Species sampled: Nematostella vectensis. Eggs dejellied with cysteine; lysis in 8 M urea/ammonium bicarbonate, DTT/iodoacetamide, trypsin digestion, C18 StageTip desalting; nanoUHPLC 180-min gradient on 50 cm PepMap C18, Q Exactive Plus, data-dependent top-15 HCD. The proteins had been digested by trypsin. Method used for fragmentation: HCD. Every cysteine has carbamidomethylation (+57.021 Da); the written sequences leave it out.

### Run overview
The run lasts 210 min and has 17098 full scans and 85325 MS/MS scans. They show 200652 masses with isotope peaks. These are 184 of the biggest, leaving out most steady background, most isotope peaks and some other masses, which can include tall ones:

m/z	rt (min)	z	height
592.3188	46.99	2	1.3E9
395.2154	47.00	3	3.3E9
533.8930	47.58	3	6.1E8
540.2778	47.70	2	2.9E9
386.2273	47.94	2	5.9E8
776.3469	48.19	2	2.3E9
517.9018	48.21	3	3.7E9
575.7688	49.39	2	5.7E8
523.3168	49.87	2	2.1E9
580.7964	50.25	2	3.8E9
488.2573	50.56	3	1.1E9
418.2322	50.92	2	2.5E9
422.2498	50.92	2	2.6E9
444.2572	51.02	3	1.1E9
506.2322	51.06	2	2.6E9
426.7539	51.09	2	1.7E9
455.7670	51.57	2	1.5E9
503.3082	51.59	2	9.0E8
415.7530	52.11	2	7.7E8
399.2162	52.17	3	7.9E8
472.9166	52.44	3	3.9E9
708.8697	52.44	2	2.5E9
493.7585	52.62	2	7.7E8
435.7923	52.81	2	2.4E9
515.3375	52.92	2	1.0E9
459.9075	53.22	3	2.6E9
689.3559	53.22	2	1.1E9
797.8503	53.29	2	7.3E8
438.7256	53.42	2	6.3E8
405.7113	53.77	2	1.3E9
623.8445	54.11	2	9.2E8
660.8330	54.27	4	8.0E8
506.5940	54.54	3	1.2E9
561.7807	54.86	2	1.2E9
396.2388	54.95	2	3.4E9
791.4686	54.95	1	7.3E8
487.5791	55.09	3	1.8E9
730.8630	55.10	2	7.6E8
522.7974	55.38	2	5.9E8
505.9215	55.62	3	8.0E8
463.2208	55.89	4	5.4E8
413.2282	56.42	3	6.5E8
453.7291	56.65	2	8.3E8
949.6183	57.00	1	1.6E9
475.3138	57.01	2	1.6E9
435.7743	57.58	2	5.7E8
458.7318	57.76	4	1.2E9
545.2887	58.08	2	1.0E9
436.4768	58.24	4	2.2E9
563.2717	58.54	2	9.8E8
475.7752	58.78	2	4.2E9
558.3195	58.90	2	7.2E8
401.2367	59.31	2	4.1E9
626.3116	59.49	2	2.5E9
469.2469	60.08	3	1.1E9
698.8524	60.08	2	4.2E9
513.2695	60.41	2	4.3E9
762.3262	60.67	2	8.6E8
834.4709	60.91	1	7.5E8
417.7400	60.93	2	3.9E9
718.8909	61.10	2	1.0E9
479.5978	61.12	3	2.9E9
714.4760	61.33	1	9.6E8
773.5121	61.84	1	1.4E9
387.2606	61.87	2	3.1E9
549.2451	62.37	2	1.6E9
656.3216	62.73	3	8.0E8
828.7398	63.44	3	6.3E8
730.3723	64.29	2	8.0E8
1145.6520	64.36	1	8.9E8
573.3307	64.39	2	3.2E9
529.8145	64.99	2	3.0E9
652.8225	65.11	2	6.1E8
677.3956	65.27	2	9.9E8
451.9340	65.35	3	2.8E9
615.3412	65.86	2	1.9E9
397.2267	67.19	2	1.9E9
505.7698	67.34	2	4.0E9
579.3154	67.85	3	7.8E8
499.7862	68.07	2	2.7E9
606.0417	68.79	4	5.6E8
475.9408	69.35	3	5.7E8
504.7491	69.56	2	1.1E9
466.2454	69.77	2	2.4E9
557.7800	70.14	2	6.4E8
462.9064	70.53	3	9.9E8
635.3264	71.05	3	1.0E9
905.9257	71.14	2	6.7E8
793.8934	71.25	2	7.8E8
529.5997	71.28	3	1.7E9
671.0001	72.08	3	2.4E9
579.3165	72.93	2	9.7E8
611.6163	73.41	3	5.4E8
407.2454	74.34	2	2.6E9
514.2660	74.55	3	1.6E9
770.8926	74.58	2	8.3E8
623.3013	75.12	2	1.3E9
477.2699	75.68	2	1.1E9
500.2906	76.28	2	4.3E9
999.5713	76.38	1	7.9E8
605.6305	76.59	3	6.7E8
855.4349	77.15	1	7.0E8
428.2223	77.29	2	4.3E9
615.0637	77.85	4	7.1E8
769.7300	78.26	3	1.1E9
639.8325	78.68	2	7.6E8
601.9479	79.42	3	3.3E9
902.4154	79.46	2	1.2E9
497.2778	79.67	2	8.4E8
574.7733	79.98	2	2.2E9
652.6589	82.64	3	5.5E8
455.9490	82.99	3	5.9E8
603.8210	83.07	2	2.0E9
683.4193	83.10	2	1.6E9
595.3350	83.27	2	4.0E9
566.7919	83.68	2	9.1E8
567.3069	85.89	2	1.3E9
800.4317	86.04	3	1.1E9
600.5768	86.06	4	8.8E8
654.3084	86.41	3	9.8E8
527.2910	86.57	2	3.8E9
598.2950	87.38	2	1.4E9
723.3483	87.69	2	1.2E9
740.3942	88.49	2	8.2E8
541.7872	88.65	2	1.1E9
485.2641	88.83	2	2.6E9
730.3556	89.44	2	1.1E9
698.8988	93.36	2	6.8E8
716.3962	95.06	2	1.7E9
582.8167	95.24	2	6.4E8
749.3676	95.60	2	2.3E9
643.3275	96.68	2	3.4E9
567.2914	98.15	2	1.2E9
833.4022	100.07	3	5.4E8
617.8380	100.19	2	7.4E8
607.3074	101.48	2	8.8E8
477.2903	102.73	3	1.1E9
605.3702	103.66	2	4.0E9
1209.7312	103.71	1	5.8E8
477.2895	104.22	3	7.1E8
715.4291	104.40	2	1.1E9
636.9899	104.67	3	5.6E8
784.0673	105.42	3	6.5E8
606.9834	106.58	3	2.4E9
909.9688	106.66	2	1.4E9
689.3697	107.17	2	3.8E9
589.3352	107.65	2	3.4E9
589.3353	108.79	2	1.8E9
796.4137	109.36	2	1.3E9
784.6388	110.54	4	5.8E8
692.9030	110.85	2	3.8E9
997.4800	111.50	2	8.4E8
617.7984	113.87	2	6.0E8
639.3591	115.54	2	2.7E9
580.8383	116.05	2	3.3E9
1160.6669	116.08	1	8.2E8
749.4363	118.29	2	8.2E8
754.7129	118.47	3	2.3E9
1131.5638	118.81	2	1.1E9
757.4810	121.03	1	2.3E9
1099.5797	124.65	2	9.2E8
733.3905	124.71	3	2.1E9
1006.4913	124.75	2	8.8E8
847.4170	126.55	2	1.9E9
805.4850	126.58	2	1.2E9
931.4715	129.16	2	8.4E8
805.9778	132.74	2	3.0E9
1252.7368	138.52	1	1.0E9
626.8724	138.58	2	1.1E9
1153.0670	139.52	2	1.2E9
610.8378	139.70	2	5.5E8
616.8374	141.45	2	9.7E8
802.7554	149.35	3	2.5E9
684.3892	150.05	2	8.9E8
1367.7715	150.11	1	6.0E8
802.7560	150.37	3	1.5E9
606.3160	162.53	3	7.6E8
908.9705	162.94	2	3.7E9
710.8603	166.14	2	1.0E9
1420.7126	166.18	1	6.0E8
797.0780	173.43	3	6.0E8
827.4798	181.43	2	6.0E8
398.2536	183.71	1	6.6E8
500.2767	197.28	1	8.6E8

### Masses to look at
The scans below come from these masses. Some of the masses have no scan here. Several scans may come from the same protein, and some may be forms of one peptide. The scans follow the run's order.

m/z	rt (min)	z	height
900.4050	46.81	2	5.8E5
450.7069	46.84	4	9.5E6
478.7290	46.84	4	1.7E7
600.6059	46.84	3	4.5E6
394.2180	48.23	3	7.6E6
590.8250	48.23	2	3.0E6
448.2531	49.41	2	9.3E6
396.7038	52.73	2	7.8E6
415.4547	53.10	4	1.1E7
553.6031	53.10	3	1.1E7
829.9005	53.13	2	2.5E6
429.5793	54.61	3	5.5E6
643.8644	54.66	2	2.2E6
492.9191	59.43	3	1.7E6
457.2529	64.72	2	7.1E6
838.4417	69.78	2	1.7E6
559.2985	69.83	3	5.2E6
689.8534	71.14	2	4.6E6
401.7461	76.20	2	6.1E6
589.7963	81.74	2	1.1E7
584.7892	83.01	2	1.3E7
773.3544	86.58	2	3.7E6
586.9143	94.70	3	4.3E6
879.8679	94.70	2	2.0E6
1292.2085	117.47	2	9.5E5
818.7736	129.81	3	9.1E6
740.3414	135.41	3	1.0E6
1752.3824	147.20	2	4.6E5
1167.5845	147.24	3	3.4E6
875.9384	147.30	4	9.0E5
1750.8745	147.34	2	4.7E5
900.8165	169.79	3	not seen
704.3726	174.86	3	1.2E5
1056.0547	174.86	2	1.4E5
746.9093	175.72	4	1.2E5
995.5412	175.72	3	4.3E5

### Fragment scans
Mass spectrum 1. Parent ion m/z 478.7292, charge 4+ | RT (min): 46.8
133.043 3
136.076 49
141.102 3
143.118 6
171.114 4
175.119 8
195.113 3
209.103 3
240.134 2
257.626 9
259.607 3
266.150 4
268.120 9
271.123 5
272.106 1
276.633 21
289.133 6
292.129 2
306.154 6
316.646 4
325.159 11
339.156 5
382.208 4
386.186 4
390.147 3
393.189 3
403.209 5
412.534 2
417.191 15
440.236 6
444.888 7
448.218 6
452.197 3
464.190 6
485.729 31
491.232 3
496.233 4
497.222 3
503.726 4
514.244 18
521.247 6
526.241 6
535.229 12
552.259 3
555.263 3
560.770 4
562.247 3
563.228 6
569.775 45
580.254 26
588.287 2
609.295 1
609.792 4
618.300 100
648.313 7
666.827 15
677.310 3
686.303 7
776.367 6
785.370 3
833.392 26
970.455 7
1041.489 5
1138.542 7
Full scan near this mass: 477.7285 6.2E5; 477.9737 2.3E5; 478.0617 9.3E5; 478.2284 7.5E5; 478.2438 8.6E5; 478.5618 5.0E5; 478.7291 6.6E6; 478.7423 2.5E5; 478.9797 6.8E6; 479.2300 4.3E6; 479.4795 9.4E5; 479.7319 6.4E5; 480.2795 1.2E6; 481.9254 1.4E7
Candidate peptides:
  CKQYPPPAHGQIACER - 0.75
  something unlisted - 0.25
Assigned peaks:
133.04 a(1)
136.08 immonium Y
175.12 y(1)
195.11 internal-PP
209.10 internal-AH
259.61 y(4)-NH3 2+
266.15 internal-PPA
268.12 y(4) 2+
271.12 b(2)-H2O
272.11 b(2)-NH3
289.13 b(2)
292.13 internal-QY
306.15 internal-PAH
339.16 b(5) 2+
403.21 internal-PPAH
412.53 y(11) 3+
417.19 b(3)
444.89 y(12) 3+
464.19 y(3)
485.73 y(8) 2+
491.23 internal-PAHGQ
521.25 y(9) 2+
535.23 y(4)
552.26 a(4)
560.77 y(10)-H2O 2+
562.25 b(4)-H2O
563.23 b(4)-NH3
569.78 y(10) 2+
580.25 b(4)
588.29 internal-PPAHGQ
609.30 y(11)-H2O 2+
609.79 y(11)-NH3 2+
618.30 y(11) 2+
648.31 y(5)
666.83 y(12) 2+
677.31 b(5)
776.37 y(6)
833.39 y(7)
970.46 y(8)
1041.49 y(9)
1138.54 y(10)

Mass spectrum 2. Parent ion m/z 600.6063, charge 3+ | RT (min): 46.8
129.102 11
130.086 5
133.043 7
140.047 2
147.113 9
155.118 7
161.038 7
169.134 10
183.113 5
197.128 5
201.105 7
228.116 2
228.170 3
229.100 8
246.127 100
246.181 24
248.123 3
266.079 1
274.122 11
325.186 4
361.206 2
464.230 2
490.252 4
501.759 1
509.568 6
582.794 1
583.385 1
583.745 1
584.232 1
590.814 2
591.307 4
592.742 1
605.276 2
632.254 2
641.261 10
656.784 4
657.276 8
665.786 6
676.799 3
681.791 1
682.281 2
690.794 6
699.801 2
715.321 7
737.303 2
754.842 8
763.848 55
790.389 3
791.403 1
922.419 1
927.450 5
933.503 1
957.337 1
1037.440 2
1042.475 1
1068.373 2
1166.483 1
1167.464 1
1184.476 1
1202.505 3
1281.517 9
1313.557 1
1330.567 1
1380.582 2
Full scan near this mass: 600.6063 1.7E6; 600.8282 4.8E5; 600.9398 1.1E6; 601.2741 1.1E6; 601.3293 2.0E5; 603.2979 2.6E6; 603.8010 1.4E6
Candidate peptides:
  CIPVQCDHGKDEDVK - 0.99
Assigned peaks:
129.10 y(1)-H2O
130.09 y(1)-NH3
133.04 a(1)
147.11 y(1)
169.13 internal-PV-CO
197.13 internal-PV
228.17 y(2)-H2O
246.13 a(2)
246.18 y(2)
274.12 b(2)
325.19 internal-PVQ
361.21 y(3)
464.23 y(8) 2+
490.25 y(4)
509.57 y(13) 3+
605.28 y(5)
656.78 y(11)-H2O 2+
657.28 y(11)-NH3 2+
665.79 y(11) 2+
715.32 y(12) 2+
737.30 internal-PVQCDH
754.84 y(13)-H2O 2+
763.85 y(13) 2+
790.39 y(7)
927.45 y(8)
1042.48 y(9)
1202.51 y(10)
1330.57 y(11)

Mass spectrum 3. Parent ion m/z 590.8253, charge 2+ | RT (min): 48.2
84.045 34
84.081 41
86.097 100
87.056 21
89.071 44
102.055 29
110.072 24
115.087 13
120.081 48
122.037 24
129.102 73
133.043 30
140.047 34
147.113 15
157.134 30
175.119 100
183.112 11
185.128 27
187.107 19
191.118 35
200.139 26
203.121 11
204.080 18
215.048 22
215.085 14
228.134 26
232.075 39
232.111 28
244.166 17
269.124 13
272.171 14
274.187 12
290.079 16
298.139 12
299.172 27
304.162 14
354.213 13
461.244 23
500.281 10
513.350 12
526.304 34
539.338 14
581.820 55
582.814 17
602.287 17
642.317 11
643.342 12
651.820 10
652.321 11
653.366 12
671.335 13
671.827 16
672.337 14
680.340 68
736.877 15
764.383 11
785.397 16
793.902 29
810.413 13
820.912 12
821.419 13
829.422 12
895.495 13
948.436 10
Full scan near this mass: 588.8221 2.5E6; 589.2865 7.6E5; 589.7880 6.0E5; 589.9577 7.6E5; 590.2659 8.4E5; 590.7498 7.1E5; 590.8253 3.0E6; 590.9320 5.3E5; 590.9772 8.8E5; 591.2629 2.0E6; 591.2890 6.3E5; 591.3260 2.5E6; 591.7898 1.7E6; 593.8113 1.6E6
Candidate peptides:
  ERLENPAPVR - 0.99
Assigned peaks:
84.05 immonium E-H2O
86.10 immonium L/I
87.06 immonium N
102.06 a(1)
175.12 y(1)
269.12 b(2)-NH3
274.19 y(2)
354.21 y(3)-NH3
526.30 y(9) 2+
539.34 y(5)
581.82 precursor-H2O 2+
642.32 b(5)
653.37 y(6)
810.41 b(7)
895.50 y(8)

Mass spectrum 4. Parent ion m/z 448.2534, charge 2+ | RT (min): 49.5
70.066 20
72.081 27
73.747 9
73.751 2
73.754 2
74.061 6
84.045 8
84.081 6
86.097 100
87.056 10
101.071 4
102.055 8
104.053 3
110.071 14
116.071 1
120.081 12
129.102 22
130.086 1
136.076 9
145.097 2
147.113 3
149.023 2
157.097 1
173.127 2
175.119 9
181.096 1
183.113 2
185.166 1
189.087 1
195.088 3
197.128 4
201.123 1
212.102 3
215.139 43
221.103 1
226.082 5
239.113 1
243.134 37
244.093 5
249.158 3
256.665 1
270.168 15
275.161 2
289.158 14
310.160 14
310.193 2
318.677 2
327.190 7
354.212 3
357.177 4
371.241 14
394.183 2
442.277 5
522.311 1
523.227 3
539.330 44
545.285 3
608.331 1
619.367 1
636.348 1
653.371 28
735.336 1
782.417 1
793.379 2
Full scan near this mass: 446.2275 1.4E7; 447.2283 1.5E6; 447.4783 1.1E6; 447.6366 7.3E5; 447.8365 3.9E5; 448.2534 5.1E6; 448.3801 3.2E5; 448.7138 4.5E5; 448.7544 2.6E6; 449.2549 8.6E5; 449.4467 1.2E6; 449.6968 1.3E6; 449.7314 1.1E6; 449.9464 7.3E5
Compared with scan 3, this peptide measures about 285.14 Da lighter. Shared peaks include that scan's y(1), y(5) and y(6). Shifted by that mass: scan 3's b(5) to 357.18 (b(3) here).
Candidate peptides:
  LENPAPVR - 0.99
Assigned peaks:
70.07 immonium P
72.08 immonium V
84.05 immonium E-H2O
86.10 immonium L/I
87.06 immonium N
102.06 immonium E
175.12 y(1)
197.13 internal-PV
212.10 internal-NP
215.14 a(2)
226.08 internal-EN-H2O
243.13 b(2)
244.09 internal-EN
270.17 y(5) 2+
318.68 y(6)-NH3 2+
327.19 y(6) 2+
354.21 y(3)-NH3
357.18 b(3)
371.24 y(3)
442.28 y(4)
539.33 y(5)
636.35 y(6)-NH3
653.37 y(6)
782.42 y(7)

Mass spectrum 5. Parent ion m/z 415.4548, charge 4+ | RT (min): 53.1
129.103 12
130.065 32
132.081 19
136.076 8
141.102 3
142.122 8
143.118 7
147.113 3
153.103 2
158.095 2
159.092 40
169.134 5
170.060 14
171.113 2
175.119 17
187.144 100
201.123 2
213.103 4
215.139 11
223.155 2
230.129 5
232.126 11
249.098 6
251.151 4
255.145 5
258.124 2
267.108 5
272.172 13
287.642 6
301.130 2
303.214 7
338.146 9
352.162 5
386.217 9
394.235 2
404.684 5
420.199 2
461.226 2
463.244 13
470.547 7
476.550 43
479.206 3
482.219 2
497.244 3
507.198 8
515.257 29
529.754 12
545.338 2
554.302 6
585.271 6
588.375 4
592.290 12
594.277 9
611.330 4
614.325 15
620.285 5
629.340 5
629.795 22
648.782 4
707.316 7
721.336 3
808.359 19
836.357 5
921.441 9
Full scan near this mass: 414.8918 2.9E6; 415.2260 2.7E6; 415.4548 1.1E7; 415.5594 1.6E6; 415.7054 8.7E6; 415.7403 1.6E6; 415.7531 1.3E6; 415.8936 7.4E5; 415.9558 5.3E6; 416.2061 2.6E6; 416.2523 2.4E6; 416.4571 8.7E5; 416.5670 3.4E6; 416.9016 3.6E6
Candidate peptides:
  TIWAEHLSEECKR - 0.99
Assigned peaks:
159.09 immonium W
175.12 y(1)
187.14 a(2)
201.12 internal-LS
215.14 b(2)
223.16 internal-HL-CO
230.13 internal-WA-CO
232.13 y(3) 2+
249.10 internal-EH-H2O
251.15 internal-HL
258.12 internal-WA
267.11 internal-EH
287.64 y(4)-H2O 2+
303.21 y(2)
338.15 internal-AEH
352.16 y(5)-H2O 2+
404.68 y(6) 2+
420.20 y(10) 3+
461.23 y(7) 2+
463.24 y(3)
529.75 y(8) 2+
585.27 y(9)-H2O 2+
592.29 y(4)
594.28 y(9) 2+
629.80 y(10) 2+
721.34 y(5)
808.36 y(6)
921.44 y(7)

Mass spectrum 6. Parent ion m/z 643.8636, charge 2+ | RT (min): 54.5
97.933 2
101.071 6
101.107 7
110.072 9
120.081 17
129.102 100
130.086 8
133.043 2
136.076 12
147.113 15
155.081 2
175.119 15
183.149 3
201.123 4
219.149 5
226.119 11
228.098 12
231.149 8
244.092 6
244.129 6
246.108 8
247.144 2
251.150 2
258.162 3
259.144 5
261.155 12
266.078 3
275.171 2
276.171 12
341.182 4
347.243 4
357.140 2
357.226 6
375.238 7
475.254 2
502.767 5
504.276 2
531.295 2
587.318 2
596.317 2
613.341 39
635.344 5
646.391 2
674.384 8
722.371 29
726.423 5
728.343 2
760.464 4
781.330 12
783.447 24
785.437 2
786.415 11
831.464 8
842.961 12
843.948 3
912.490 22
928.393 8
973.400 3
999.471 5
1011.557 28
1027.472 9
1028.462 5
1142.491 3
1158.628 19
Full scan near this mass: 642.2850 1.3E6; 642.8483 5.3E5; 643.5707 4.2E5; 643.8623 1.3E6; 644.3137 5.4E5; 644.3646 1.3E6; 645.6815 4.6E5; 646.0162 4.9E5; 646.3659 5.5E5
Candidate peptides:
  KFVEGLPQNVR - 0.99
Assigned peaks:
101.07 immonium Q
101.11 a(1)
120.08 immonium F
175.12 y(1)
258.16 b(2)-H2O
259.14 b(2)-NH3
276.17 b(2)
347.24 a(3)
357.23 b(3)-H2O
375.24 b(3)
504.28 b(4)
596.32 y(5)-NH3
613.34 y(5)
646.39 a(6)
674.38 b(6)
726.42 y(6)
783.45 y(7)
912.49 y(8)
1011.56 y(9)
1158.63 y(10)

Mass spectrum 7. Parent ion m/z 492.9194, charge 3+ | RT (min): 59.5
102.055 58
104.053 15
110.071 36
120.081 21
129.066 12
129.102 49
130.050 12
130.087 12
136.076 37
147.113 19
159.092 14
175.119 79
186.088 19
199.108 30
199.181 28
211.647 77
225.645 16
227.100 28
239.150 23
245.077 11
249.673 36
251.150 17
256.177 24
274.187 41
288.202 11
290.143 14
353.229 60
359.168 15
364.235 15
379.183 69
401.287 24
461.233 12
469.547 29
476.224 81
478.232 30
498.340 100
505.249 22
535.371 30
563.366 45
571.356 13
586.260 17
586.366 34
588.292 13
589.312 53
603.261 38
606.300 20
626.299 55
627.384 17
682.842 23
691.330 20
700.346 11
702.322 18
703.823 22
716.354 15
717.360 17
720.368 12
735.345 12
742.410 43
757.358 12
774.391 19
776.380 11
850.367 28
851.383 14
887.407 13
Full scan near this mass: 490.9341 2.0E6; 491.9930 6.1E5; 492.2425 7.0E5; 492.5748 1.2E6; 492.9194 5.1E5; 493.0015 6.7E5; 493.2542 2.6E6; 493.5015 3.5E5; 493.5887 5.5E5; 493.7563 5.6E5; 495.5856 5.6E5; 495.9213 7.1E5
Candidate peptides:
  SRFNTEDEPLLR - 0.99
Assigned peaks:
102.06 immonium E
120.08 immonium F
175.12 y(1)
249.67 y(4) 2+
288.20 y(2)
359.17 b(6)-H2O 2+
401.29 y(3)
498.34 y(4)
505.25 b(4)
588.29 b(5)-H2O
606.30 b(5)
627.38 y(5)
735.35 b(6)
742.41 y(6)
850.37 b(7)
Apparently also in the isolation window: KSEEEVGQIWDR (3+), giving y(2) 290.14, y(3) 476.22, y(4) 589.31, b(5) 603.26, y(6) 774.39, b(8) 887.41

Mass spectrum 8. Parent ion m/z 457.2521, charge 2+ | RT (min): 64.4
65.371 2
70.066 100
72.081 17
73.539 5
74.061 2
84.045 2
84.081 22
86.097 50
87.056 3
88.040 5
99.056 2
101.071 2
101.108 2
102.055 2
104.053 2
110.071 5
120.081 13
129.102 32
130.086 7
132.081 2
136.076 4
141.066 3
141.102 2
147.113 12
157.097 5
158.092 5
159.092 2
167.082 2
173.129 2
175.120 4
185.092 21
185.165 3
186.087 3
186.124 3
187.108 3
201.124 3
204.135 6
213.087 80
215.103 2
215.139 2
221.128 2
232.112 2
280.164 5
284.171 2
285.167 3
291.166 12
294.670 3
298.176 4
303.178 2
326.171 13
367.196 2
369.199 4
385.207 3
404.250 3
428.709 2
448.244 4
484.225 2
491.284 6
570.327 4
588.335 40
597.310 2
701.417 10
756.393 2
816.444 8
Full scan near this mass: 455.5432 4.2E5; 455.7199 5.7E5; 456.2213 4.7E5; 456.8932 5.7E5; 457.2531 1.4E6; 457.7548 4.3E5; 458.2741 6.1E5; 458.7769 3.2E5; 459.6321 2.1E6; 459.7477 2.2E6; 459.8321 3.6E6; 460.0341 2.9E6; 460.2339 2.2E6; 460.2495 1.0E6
Candidate peptides:
  PDLPSLSGK - 0.99
Assigned peaks:
70.07 immonium P
84.08 immonium K-NH3
86.10 immonium L/I
88.04 immonium D
101.11 immonium K
129.10 y(1)-H2O
130.09 y(1)-NH3
147.11 y(1)
173.13 internal-SL-CO
185.09 a(2)
186.12 y(2)-H2O
187.11 y(2)-NH3
201.12 internal-SL
204.14 y(2)
213.09 b(2)
291.17 y(3)
294.67 y(6) 2+
298.18 a(3)
326.17 b(3)
385.21 internal-PSLS
404.25 y(4)
448.24 precursor-H2O 2+
491.28 y(5)
570.33 y(6)-H2O
588.34 y(6)
701.42 y(7)
816.44 y(8)

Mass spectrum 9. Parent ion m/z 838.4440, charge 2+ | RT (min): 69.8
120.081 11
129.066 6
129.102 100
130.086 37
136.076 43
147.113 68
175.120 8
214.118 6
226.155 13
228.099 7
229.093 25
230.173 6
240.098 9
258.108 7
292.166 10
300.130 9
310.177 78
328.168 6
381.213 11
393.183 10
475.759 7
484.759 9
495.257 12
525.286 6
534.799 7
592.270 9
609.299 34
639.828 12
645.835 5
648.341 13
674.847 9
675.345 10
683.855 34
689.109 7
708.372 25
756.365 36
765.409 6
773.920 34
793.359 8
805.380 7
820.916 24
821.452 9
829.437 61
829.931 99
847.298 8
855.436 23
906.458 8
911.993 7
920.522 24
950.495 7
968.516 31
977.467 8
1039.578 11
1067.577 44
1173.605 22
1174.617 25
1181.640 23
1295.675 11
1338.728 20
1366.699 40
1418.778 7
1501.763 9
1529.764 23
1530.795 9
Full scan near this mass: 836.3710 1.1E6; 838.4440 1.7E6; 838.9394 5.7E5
Candidate peptides:
  EQGGRLDVLVNNAYK - 0.99
Assigned peaks:
129.10 y(1)-H2O
130.09 y(1)-NH3
136.08 immonium Y
147.11 y(1)
214.12 internal-VN
229.09 internal-NN
240.10 b(2)-H2O
258.11 b(2)
292.17 y(2)-H2O
300.13 internal-NNA
310.18 y(2)
381.21 y(3)
475.76 b(9)-H2O 2+
484.76 b(9) 2+
495.26 y(4)
525.29 b(10)-H2O 2+
592.27 y(5)-NH3
609.30 y(5)
639.83 b(12)-NH3 2+
648.34 b(12) 2+
674.85 b(13)-H2O 2+
675.35 b(13)-NH3 2+
683.86 b(13) 2+
708.37 y(6)
756.37 b(7)
765.41 y(14)-NH3 2+
773.92 y(14) 2+
821.45 y(7)
829.44 precursor-H2O 2+
829.93 precursor-NH3 2+
855.44 b(8)
920.52 y(8)
950.50 b(9)-H2O
968.52 b(9)
1067.58 b(10)
1181.64 b(11)
1295.68 b(12)
1366.70 b(13)
1418.78 y(13)
1529.76 b(14)

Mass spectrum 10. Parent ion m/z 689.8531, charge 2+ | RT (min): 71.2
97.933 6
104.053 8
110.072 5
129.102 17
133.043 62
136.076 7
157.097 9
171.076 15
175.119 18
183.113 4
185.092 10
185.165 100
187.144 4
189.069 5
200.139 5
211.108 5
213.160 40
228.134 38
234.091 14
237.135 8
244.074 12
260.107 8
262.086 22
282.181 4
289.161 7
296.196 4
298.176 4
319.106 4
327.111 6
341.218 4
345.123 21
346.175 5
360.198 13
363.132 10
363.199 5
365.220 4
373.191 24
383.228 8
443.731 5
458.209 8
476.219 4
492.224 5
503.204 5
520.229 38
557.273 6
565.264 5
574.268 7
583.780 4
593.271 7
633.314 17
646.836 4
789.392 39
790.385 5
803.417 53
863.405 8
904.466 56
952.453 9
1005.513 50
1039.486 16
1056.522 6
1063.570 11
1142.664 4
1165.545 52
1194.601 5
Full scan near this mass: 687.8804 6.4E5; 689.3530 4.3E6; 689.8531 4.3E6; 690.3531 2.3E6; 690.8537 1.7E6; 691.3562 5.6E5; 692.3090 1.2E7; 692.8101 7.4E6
Candidate peptides:
  LVCTTLGLCANR selected as M+1 - 0.90
Assigned peaks:
133.04 immonium C(cam)
175.12 y(1)
185.17 a(2)
213.16 b(2)
234.09 internal-CT-CO
244.07 internal-CT-H2O
260.11 internal-VC
262.09 internal-CT
289.16 y(2)
345.12 internal-CTT-H2O
360.20 y(3)
363.13 internal-CTT
373.19 b(3)
443.73 y(8)-H2O 2+
476.22 internal-CTTL
503.20 y(4)-NH3
520.23 y(4)
557.27 b(5)-H2O
574.27 y(10)-H2O 2+
633.31 y(5)
803.42 y(7)
904.47 y(8)
1005.51 y(9)
1165.55 y(10)
Apparently also in the isolation window: LNISYPVTGCQK (2+), giving b(2) 228.13, b(3) 341.22, y(4) 492.22, y(5) 593.27, y(7) 789.39, y(8) 952.45, y(9) 1039.49

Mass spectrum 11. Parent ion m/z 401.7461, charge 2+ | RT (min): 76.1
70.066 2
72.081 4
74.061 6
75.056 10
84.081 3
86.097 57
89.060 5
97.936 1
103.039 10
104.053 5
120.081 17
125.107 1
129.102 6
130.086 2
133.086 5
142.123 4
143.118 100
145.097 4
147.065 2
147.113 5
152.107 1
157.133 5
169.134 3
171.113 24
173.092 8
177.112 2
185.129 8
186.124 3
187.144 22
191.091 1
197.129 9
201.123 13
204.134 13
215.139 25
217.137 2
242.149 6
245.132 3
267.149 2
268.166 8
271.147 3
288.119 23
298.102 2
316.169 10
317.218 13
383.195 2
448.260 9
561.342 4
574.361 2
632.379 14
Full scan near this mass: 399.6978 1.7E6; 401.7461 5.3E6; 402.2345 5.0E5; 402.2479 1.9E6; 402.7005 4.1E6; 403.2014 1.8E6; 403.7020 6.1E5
Candidate peptides:
  GIALMLGK - 0.99
Assigned peaks:
84.08 immonium K-NH3
86.10 immonium L/I
104.05 immonium M
129.10 y(1)-H2O
130.09 y(1)-NH3
143.12 a(2)
147.11 y(1)
157.13 internal-IA-CO
171.11 b(2)
185.13 internal-IA
186.12 y(2)-H2O
204.13 y(2)
217.14 internal-LM-CO
242.15 b(3)
245.13 internal-LM
316.17 internal-ALM
317.22 y(3)
448.26 y(4)
561.34 y(5)
632.38 y(6)

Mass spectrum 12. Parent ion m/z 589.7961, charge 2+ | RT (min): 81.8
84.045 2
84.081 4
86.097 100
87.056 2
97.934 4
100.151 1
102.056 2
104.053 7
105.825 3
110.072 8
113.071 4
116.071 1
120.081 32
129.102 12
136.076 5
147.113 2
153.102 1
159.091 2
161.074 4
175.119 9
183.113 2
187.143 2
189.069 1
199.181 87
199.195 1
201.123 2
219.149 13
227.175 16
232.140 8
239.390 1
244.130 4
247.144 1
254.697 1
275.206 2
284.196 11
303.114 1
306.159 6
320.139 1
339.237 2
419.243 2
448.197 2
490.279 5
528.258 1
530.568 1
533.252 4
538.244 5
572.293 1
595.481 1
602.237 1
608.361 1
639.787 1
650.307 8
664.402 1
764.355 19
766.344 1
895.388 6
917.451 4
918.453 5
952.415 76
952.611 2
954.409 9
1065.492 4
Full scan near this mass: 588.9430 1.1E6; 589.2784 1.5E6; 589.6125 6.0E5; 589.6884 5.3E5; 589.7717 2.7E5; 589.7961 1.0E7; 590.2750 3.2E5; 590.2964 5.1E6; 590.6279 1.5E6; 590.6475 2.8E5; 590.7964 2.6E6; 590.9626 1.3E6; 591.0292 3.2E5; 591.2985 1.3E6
Candidate peptides:
  LIGMNCALMR - 0.99
Assigned peaks:
86.10 immonium L/I
87.06 immonium N
104.05 immonium M
161.07 internal-GM-CO
175.12 y(1)
189.07 internal-GM
199.18 a(2)
227.18 b(2)
284.20 b(3)
303.11 internal-GMN
306.16 y(2)
419.24 y(3)
448.20 y(7) 2+
490.28 y(4)
533.25 y(9) 2+
650.31 y(5)
764.36 y(6)
895.39 y(7)
952.42 y(8)
1065.49 y(9)

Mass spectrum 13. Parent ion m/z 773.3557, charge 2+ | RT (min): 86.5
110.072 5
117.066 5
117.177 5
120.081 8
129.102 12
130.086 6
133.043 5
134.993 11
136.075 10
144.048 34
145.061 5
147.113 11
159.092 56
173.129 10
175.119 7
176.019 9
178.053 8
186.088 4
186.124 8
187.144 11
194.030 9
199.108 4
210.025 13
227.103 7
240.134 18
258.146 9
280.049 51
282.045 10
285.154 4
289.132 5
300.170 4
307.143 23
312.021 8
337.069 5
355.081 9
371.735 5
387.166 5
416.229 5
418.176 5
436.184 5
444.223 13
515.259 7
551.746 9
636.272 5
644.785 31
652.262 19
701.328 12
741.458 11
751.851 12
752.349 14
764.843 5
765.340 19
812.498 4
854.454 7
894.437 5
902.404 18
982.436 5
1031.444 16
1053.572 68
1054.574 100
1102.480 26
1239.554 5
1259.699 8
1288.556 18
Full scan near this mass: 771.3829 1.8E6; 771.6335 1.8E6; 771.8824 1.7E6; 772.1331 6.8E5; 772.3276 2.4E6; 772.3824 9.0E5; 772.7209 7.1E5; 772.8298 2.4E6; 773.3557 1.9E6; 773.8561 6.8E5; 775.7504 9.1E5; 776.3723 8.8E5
Candidate peptides:
  [Carbamyl]-TIWAEHLSEECK - 0.85
  something unlisted - 0.15
Assigned peaks:
110.07 immonium H
117.07 a(1)
129.10 y(1)-H2O
130.09 y(1)-NH3
133.04 immonium C(cam)
145.06 b(1)
147.11 y(1)
159.09 immonium W
240.13 b(2)-H2O
258.15 b(2)
289.13 y(2)-H2O
300.17 internal-IW
307.14 y(2)
387.17 internal-WAE
416.23 a(3)
418.18 y(3)-H2O
436.18 y(3)
444.22 b(3)
515.26 b(4)
551.75 y(9) 2+
636.27 y(10)-NH3 2+
644.79 y(10) 2+
652.26 y(5)
701.33 y(11) 2+
764.84 precursor-NH3 2+
765.34 y(6)
894.44 b(7)
902.40 y(7)
1031.44 y(8)
1102.48 y(9)
1239.55 b(10)
1288.56 y(10)

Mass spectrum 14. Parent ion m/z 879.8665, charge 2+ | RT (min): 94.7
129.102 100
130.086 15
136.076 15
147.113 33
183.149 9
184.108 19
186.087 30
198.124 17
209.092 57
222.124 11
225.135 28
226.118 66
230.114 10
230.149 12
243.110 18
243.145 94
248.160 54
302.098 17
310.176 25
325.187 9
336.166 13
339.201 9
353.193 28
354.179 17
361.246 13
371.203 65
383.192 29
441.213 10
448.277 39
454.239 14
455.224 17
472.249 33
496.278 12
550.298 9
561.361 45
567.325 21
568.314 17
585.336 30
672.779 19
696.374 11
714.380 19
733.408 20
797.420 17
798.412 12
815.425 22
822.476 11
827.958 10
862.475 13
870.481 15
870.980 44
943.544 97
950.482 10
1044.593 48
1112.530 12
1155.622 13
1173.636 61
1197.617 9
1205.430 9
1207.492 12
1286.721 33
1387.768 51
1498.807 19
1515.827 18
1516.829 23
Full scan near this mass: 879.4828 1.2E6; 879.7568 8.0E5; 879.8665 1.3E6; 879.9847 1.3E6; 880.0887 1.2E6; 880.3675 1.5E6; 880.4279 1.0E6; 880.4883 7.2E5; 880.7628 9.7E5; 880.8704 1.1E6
Candidate peptides:
  DEGLHCDFACLMYK - 0.90
Assigned peaks:
129.10 y(1)-H2O
130.09 y(1)-NH3
136.08 immonium Y
147.11 y(1)
302.10 b(3)
310.18 y(2)
441.21 y(3)
672.78 y(10) 2+
1205.43 b(10)
1207.49 y(9)

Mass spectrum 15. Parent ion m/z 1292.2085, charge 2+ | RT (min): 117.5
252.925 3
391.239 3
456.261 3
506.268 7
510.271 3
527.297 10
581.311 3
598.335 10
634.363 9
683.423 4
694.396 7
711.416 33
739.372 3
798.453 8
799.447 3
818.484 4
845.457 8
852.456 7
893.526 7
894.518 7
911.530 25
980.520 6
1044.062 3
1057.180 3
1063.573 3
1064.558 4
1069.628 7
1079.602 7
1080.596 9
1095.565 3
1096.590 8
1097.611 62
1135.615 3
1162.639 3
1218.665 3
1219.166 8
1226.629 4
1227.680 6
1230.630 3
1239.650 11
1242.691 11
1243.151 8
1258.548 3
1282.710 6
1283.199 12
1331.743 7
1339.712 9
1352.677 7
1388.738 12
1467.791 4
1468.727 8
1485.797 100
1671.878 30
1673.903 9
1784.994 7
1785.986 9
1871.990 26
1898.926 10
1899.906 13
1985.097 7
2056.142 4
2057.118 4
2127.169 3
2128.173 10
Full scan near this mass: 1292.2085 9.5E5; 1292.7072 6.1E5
Candidate peptides:
  KNNVAAISLWPGPVSTEAIKDMLK selected as M+1 - 0.99
Assigned peaks:
391.24 y(3)
456.26 b(4)
506.27 y(4)
510.27 b(5)-NH3
527.30 b(5)
581.31 b(6)-NH3
598.34 b(6)
634.36 y(5)
683.42 a(7)
694.40 b(7)-NH3
711.42 b(7)
798.45 b(8)
818.48 y(7)
893.53 b(9)-H2O
894.52 b(9)-NH3
911.53 b(9)
1069.63 a(10)
1079.60 b(10)-H2O
1080.60 b(10)-NH3
1096.59 b(21) 2+
1097.61 b(10)
1135.62 y(10)
1218.67 b(23) 2+
1219.17 y(23)-NH3 2+
1227.68 y(23) 2+
1282.71 precursor-H2O 2+
1283.20 precursor-NH3 2+
1331.74 y(12)
1388.74 y(13)
1467.79 y(14)-H2O
1485.80 y(14)
1671.88 y(15)
1784.99 y(16)
1785.99 y(16) isotope
1871.99 y(17)
1985.10 y(18)
2056.14 y(19)
2127.17 y(20)
2128.17 y(20) isotope

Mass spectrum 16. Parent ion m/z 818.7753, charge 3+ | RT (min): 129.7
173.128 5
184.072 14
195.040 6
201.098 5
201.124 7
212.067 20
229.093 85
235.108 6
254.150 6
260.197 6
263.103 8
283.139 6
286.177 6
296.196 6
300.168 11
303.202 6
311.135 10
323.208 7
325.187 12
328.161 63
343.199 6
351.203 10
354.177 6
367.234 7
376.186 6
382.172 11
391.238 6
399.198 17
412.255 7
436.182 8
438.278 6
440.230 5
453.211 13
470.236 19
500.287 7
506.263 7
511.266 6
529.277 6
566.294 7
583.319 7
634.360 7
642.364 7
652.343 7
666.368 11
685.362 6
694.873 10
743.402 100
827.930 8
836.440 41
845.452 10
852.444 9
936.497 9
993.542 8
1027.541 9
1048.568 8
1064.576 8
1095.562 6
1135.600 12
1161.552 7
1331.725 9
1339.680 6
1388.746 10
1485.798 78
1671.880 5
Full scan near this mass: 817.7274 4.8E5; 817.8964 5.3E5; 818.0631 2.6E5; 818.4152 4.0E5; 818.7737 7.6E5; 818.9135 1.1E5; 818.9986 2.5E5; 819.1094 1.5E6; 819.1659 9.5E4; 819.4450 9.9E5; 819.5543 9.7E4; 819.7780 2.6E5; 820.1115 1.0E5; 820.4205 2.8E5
Candidate peptides:
  NNVAAISLWPGPVSTEAIKDMLK - 0.99
Assigned peaks:
173.13 internal-IS-CO
201.10 a(2)
201.12 internal-IS
212.07 b(2)-NH3
229.09 b(2)
254.15 internal-GPV
260.20 y(2)
300.17 a(3)
311.14 b(3)-NH3
328.16 b(3)
343.20 internal-AAIS
351.20 internal-PGPV
382.17 b(4)-NH3
391.24 y(3)
399.20 b(4)
453.21 b(5)-NH3
470.24 b(5)
500.29 internal-ISLW
506.26 y(4)
566.29 b(6)-NH3
583.32 b(6)
634.36 y(5)
652.34 b(7)-H2O
666.37 y(12) 2+
694.87 y(13) 2+
743.40 y(14) 2+
827.93 y(15)-NH3 2+
836.44 y(15) 2+
936.50 y(17) 2+
1048.57 y(9)
1135.60 y(10)
1331.73 y(12)
1388.75 y(13)
1485.80 y(14)
1671.88 y(15)

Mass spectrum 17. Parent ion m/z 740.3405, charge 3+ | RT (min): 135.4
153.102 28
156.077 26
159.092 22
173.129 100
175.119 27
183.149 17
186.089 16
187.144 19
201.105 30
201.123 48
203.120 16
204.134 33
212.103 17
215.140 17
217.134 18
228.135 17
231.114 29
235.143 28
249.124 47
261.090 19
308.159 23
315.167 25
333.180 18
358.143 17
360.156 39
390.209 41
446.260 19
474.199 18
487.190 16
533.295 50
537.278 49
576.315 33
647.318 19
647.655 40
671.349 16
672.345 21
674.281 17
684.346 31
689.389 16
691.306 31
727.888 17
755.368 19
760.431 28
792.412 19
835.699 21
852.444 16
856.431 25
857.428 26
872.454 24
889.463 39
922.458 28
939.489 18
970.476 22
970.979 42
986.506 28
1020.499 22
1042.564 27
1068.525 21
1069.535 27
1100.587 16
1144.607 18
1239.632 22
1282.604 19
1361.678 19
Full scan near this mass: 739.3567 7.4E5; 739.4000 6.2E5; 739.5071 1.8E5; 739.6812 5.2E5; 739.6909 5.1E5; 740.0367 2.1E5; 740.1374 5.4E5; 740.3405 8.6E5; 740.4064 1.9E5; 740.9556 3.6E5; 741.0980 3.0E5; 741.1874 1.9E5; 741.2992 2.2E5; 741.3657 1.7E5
Candidate peptides:
  VYNAENPFDFMENISLEGK selected as M+2 - 0.60
  VYNAEN[Deamidated]PFDFMENISLEGK selected as M+1 - 0.25
  VYN[Deamidated]AENPFDFMENISLEGK selected as M+1 - 0.05
A deamidated peptide is hard to tell from a heavier isotope of the unmodified one.
Assigned peaks, taking the likeliest candidate:
204.13 y(2)
235.14 a(2)
315.17 y(3)-H2O
333.18 y(3)
360.16 b(3)-NH3
446.26 y(4)
474.20 internal-NPFD
533.30 y(5)
674.28 b(6)-NH3
691.31 b(6)
760.43 y(7)
889.46 y(8)
1020.50 y(9)
1282.60 y(11)

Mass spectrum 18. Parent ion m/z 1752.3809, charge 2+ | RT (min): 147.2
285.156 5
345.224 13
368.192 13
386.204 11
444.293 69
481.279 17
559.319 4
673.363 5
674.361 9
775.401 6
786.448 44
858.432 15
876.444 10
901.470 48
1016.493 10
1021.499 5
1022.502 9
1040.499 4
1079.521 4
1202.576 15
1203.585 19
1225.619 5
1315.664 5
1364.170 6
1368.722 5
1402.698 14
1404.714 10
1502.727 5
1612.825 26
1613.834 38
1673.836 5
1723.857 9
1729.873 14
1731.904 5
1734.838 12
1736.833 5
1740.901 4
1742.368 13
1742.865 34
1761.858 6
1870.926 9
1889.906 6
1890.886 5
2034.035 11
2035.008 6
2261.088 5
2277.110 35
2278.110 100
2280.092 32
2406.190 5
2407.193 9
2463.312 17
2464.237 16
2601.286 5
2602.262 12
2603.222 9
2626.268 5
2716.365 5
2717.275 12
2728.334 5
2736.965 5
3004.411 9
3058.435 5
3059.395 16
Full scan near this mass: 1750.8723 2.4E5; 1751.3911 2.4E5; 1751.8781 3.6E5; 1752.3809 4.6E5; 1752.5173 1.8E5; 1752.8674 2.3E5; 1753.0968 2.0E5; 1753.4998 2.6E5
Candidate peptides:
  GVQTIFETYGKPFYEQ[Deamidated]PISLWDDINDVGLR selected as M+2 - 0.90
Assigned peaks:
285.16 b(3)
345.22 y(3)
368.19 b(4)-H2O
386.20 b(4)
444.29 y(4)
481.28 b(5)-H2O
559.32 y(5)
673.36 y(6)
674.36 y(6) isotope
775.40 b(7)
786.45 y(7)
858.43 b(8)-H2O
876.44 b(8)
901.47 y(8)
1016.49 y(9)
1021.50 b(9)-H2O
1022.50 b(9)-H2O isotope
1079.52 b(10)-NH3
1202.58 y(10)
1203.59 y(20) 2+
1315.66 y(11)
1364.17 y(23) 2+
1402.70 y(12)
1612.83 y(14)
1613.83 y(14) isotope
1723.86 y(15)-H2O
1742.37 precursor-H2O 2+
1742.87 precursor-NH3 2+
1870.93 y(16)
1889.91 b(16)
2261.09 y(19)-NH3
2278.11 y(19)
2406.19 y(20)
2407.19 y(20) isotope
2601.29 b(22)
2626.27 y(22)
3058.44 b(26)

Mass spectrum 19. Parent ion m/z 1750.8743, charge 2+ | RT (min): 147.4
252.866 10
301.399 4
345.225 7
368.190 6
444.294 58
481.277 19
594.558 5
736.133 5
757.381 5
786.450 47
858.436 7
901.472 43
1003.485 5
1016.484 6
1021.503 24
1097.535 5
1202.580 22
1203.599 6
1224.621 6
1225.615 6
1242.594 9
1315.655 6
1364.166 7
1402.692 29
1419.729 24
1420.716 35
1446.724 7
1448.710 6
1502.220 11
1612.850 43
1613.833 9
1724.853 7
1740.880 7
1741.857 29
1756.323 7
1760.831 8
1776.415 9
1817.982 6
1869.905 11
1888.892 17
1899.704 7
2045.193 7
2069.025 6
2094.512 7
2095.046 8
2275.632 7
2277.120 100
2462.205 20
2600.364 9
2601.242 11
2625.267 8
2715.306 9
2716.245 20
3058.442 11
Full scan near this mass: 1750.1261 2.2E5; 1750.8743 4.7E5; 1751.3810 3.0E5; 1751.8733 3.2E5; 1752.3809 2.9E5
Candidate peptides:
  GVQTIFETYGKPFYEQPISLWDDINDVGLR - 0.90
Assigned peaks:
345.23 y(3)
368.19 b(4)-H2O
444.29 y(4)
481.28 b(5)-H2O
757.38 b(7)-H2O
786.45 y(7)
858.44 b(8)-H2O
901.47 y(8)
1016.48 y(9)
1021.50 b(9)-H2O
1202.58 y(10)
1224.62 b(11)
1225.62 b(11) isotope
1315.66 y(11)
1402.69 y(12)
1612.85 y(14)
1740.88 y(15)
1741.86 precursor-H2O 2+
1760.83 b(15)
1869.91 y(16)
1888.89 b(16)
2277.12 y(19)
2462.21 y(21)
2625.27 y(22)
2715.31 b(23)

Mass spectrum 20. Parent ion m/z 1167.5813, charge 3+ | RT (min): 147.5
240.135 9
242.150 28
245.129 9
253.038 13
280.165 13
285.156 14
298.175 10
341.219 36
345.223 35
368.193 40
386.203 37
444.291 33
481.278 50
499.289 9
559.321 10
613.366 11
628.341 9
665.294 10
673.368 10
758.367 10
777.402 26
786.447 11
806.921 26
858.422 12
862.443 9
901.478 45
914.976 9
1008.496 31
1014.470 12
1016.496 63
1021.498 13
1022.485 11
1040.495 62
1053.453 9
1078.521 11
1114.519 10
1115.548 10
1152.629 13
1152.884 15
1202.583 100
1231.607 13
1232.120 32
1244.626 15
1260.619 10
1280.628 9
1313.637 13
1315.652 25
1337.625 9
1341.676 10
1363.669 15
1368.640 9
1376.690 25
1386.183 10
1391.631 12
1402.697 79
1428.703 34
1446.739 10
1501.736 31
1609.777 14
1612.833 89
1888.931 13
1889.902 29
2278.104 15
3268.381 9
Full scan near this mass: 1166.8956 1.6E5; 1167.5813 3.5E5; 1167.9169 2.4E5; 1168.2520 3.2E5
Same neutral mass as scan 19, at another charge and at about the same time. The peaks in common include scan 19's y(4), y(7), y(8), y(9), y(10), y(11), y(12) and y(14).
Candidate peptides:
  GVQTIFETYGKPFYEQPISLWDDINDVGLR - 0.99
Assigned peaks:
245.13 internal-PF
280.17 y(5) 2+
285.16 b(3)
298.18 internal-PIS
345.22 y(3)
368.19 b(4)-H2O
386.20 b(4)
444.29 y(4)
481.28 b(5)-H2O
499.29 b(5)
559.32 y(5)
628.34 b(6)-H2O
665.29 internal-PFYEQ
673.37 y(6)
758.37 b(7)-NH3
786.45 y(7)
806.92 y(14) 2+
858.42 b(8)-H2O
862.44 y(15)-NH3 2+
901.48 y(8)
1008.50 y(17)-NH3 2+
1016.50 y(9)
1021.50 b(9)-H2O
1022.49 b(9)-NH3
1078.52 b(10)-H2O
1115.55 y(28) 3+
1202.58 y(10)
1231.61 y(21) 2+
1315.65 y(11)
1363.67 y(23) 2+
1402.70 y(12)
1501.74 y(25) 2+
1612.83 y(14)
1888.93 b(16)

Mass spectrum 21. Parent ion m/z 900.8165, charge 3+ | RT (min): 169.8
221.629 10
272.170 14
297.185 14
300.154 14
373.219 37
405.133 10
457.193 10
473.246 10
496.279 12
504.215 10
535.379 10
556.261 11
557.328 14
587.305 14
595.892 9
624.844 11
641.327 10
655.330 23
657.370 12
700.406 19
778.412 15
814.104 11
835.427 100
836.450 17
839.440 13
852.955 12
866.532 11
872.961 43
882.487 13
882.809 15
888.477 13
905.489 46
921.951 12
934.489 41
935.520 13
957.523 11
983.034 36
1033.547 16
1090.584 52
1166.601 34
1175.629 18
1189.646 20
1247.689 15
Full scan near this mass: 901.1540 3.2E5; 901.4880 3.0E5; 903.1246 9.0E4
Candidate peptides:
  VEAVTIIETPPMMVVGVVGYIETPR - 0.90
Assigned peaks:
272.17 y(2)
300.15 b(3)
373.22 y(3)
457.19 internal-PPMM
556.26 internal-PPMMV
655.33 internal-PPMMVV
778.41 y(6)
835.43 y(7)
872.96 y(16) 2+
934.49 y(8)
1033.55 y(9)
1090.58 y(10)
1189.65 y(11)

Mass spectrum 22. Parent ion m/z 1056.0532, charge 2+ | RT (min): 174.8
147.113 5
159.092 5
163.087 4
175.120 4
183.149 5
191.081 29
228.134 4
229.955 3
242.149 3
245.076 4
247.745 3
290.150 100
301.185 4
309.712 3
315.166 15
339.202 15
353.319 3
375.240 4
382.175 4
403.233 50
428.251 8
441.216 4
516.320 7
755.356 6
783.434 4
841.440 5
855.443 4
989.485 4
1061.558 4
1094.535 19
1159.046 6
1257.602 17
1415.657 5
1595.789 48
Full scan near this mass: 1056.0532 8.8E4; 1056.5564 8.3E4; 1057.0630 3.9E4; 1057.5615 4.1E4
Candidate peptides:
  [Carbamyl]-FVILPIQYPEIWQMYK - 0.90
Assigned peaks:
147.11 y(1)
159.09 immonium W
163.09 a(1)
191.08 b(1)
242.15 internal-IQ
290.15 b(2)
339.20 internal-PIQ
375.24 a(3)
403.23 b(3)
441.22 y(3)
516.32 b(4)
755.36 y(5)
1094.54 y(8)
1257.60 y(9)
1595.79 y(12)

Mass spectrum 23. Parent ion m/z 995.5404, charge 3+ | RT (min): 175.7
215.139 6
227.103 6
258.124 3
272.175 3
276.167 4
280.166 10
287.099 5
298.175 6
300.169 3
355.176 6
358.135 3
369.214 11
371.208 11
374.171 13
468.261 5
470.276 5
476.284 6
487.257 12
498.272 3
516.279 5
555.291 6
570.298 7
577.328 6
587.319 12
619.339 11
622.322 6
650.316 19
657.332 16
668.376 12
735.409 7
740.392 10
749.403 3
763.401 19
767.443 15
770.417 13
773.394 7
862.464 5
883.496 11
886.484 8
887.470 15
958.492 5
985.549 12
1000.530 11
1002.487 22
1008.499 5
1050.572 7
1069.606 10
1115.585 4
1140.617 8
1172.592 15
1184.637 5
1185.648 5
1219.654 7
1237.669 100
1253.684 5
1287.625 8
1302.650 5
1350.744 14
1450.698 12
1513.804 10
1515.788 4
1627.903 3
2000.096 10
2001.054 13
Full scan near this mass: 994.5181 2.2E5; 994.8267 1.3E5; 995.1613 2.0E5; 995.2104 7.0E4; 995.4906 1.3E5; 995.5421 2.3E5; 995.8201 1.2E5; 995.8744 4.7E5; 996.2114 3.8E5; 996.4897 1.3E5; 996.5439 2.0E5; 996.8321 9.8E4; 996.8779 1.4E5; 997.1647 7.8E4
Candidate peptides:
  AFPSLAWLVPEFLYIPAWLISANTHK - 0.99
Assigned peaks:
227.10 internal-PE
258.12 internal-AW
272.18 internal-WL-CO
280.17 internal-PSL-H2O
298.18 internal-PSL
300.17 internal-WL
355.18 internal-PAW
369.21 internal-PSLA
371.21 internal-LAW
374.17 internal-PEF
468.26 internal-IPAW
470.28 internal-AWLV
487.26 internal-PEFL
498.27 b(5)-H2O
516.28 b(5)
555.29 internal-PSLAW
570.30 y(5)
587.32 b(6)
619.34 y(11) 2+
650.32 internal-PEFLY
657.33 y(6)
668.38 internal-PSLAWL
763.40 internal-PEFLYI
770.42 y(7)
773.39 b(7)
883.50 y(8)
886.48 b(8)
985.55 b(9)
1000.53 y(17) 2+
1140.62 y(10)
1219.65 y(11)-H2O
1237.67 y(11)
1350.74 y(12)
1513.80 y(13)
2000.10 y(17)
Apparently also in the isolation window: TLSSSTQASIEIDSLYDGIDFYTSITR (3+), giving b(2) 215.14, y(2) 276.17, y(4) 476.28, y(5) 577.33, y(6) 740.39, y(8) 1002.49, y(10) 1172.59, y(11) 1287.63

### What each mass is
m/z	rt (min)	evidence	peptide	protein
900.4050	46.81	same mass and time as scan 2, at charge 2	CIPVQCDHGKDEDVK	Dehydrogenase/reductase SDR family member 1 (A7SP30)
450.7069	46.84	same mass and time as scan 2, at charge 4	CIPVQCDHGKDEDVK	Dehydrogenase/reductase SDR family member 1 (A7SP30)
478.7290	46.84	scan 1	CKQYPPPAHGQIACER (uncertain)	-
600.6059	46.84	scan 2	CIPVQCDHGKDEDVK	Dehydrogenase/reductase SDR family member 1 (A7SP30)
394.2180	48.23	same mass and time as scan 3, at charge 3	ERLENPAPVR	60S ribosomal protein L3 (A7SU78)
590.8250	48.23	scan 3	ERLENPAPVR	60S ribosomal protein L3 (A7SU78)
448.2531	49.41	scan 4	LENPAPVR	60S ribosomal protein L3 (A7SU78)
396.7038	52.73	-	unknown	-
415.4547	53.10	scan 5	TIWAEHLSEECKR	60S ribosomal protein L3 (A7SU78)
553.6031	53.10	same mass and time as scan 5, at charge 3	TIWAEHLSEECKR	60S ribosomal protein L3 (A7SU78)
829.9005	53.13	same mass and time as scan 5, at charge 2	TIWAEHLSEECKR	60S ribosomal protein L3 (A7SU78)
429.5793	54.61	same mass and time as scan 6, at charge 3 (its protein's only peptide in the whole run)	KFVEGLPQNVR	Large ribosomal subunit protein bL12m (A7SMP9) (rests on one peptide)
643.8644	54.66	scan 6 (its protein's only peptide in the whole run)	KFVEGLPQNVR	Large ribosomal subunit protein bL12m (A7SMP9) (rests on one peptide)
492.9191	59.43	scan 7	SRFNTEDEPLLR	Uncharacterized protein (A7S2C1)
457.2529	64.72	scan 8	PDLPSLSGK	Dehydrogenase/reductase SDR family member 1 (A7SP30)
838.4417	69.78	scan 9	EQGGRLDVLVNNAYK	Dehydrogenase/reductase SDR family member 1 (A7SP30)
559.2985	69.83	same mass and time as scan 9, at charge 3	EQGGRLDVLVNNAYK	Dehydrogenase/reductase SDR family member 1 (A7SP30)
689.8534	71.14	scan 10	LVCTTLGLCANR selected as M+1	Prosaposin (A7SXX5)
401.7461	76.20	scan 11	GIALMLGK	Dehydrogenase/reductase SDR family member 1 (A7SP30)
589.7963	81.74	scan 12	LIGMNCALMR	Uncharacterized protein (A7S2C1)
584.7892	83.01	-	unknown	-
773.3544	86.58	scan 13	[Carbamyl]-TIWAEHLSEECK	60S ribosomal protein L3 (A7SU78)
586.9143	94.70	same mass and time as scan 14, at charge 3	DEGLHCDFACLMYK	Uncharacterized protein (A7S2C1)
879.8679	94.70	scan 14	DEGLHCDFACLMYK	Uncharacterized protein (A7S2C1)
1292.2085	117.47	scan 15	KNNVAAISLWPGPVSTEAIKDMLK selected as M+1	Dehydrogenase/reductase SDR family member 1 (A7SP30)
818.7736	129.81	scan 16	NNVAAISLWPGPVSTEAIKDMLK	Dehydrogenase/reductase SDR family member 1 (A7SP30)
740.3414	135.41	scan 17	VYNAENPFDFMENISLEGK selected as M+2 (uncertain)	a variant or close relative of Uncharacterized protein (A7S2C1)
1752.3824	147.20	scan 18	GVQTIFETYGKPFYEQ[Deamidated]PISLWDDINDVGLR selected as M+2	Dehydrogenase/reductase SDR family member 1 (A7SP30)
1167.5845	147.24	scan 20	GVQTIFETYGKPFYEQPISLWDDINDVGLR	Dehydrogenase/reductase SDR family member 1 (A7SP30)
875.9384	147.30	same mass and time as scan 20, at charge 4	GVQTIFETYGKPFYEQPISLWDDINDVGLR	Dehydrogenase/reductase SDR family member 1 (A7SP30)
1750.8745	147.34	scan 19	GVQTIFETYGKPFYEQPISLWDDINDVGLR	Dehydrogenase/reductase SDR family member 1 (A7SP30)
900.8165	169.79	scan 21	VEAVTIIETPPMMVVGVVGYIETPR	60S ribosomal protein L3 (A7SU78)
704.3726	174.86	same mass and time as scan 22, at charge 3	[Carbamyl]-FVILPIQYPEIWQMYK	Uncharacterized protein (A7S2C1)
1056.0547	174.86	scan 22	[Carbamyl]-FVILPIQYPEIWQMYK	Uncharacterized protein (A7S2C1)
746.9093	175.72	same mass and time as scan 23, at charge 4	AFPSLAWLVPEFLYIPAWLISANTHK	Dehydrogenase/reductase SDR family member 1 (A7SP30)
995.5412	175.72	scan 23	AFPSLAWLVPEFLYIPAWLISANTHK	Dehydrogenase/reductase SDR family member 1 (A7SP30)

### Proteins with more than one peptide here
- Scans 2, 8, 9, 11, 15, 16, 18, 19, 20 and 23: 8 peptides of Dehydrogenase/reductase SDR family member 1 (NEMVEDRAFT_v1g172704, A7SP30). These scans cover residues 2-10, 24-31, 61-75, 84-128, 186-209 and 284-309 of its 317 residues.
- Scans 3, 4, 5, 13 and 21: 5 peptides of 60S ribosomal protein L3 (NEMVEDRAFT_v1g237519, A7SU78). These scans cover residues 73-97, 104-116 and 200-209 of its 406 residues.
- Scans 7, 12, 14, 17 and 22: 5 peptides of Uncharacterized protein (NEMVEDRAFT_v1g236860, A7S2C1) or of its close relatives.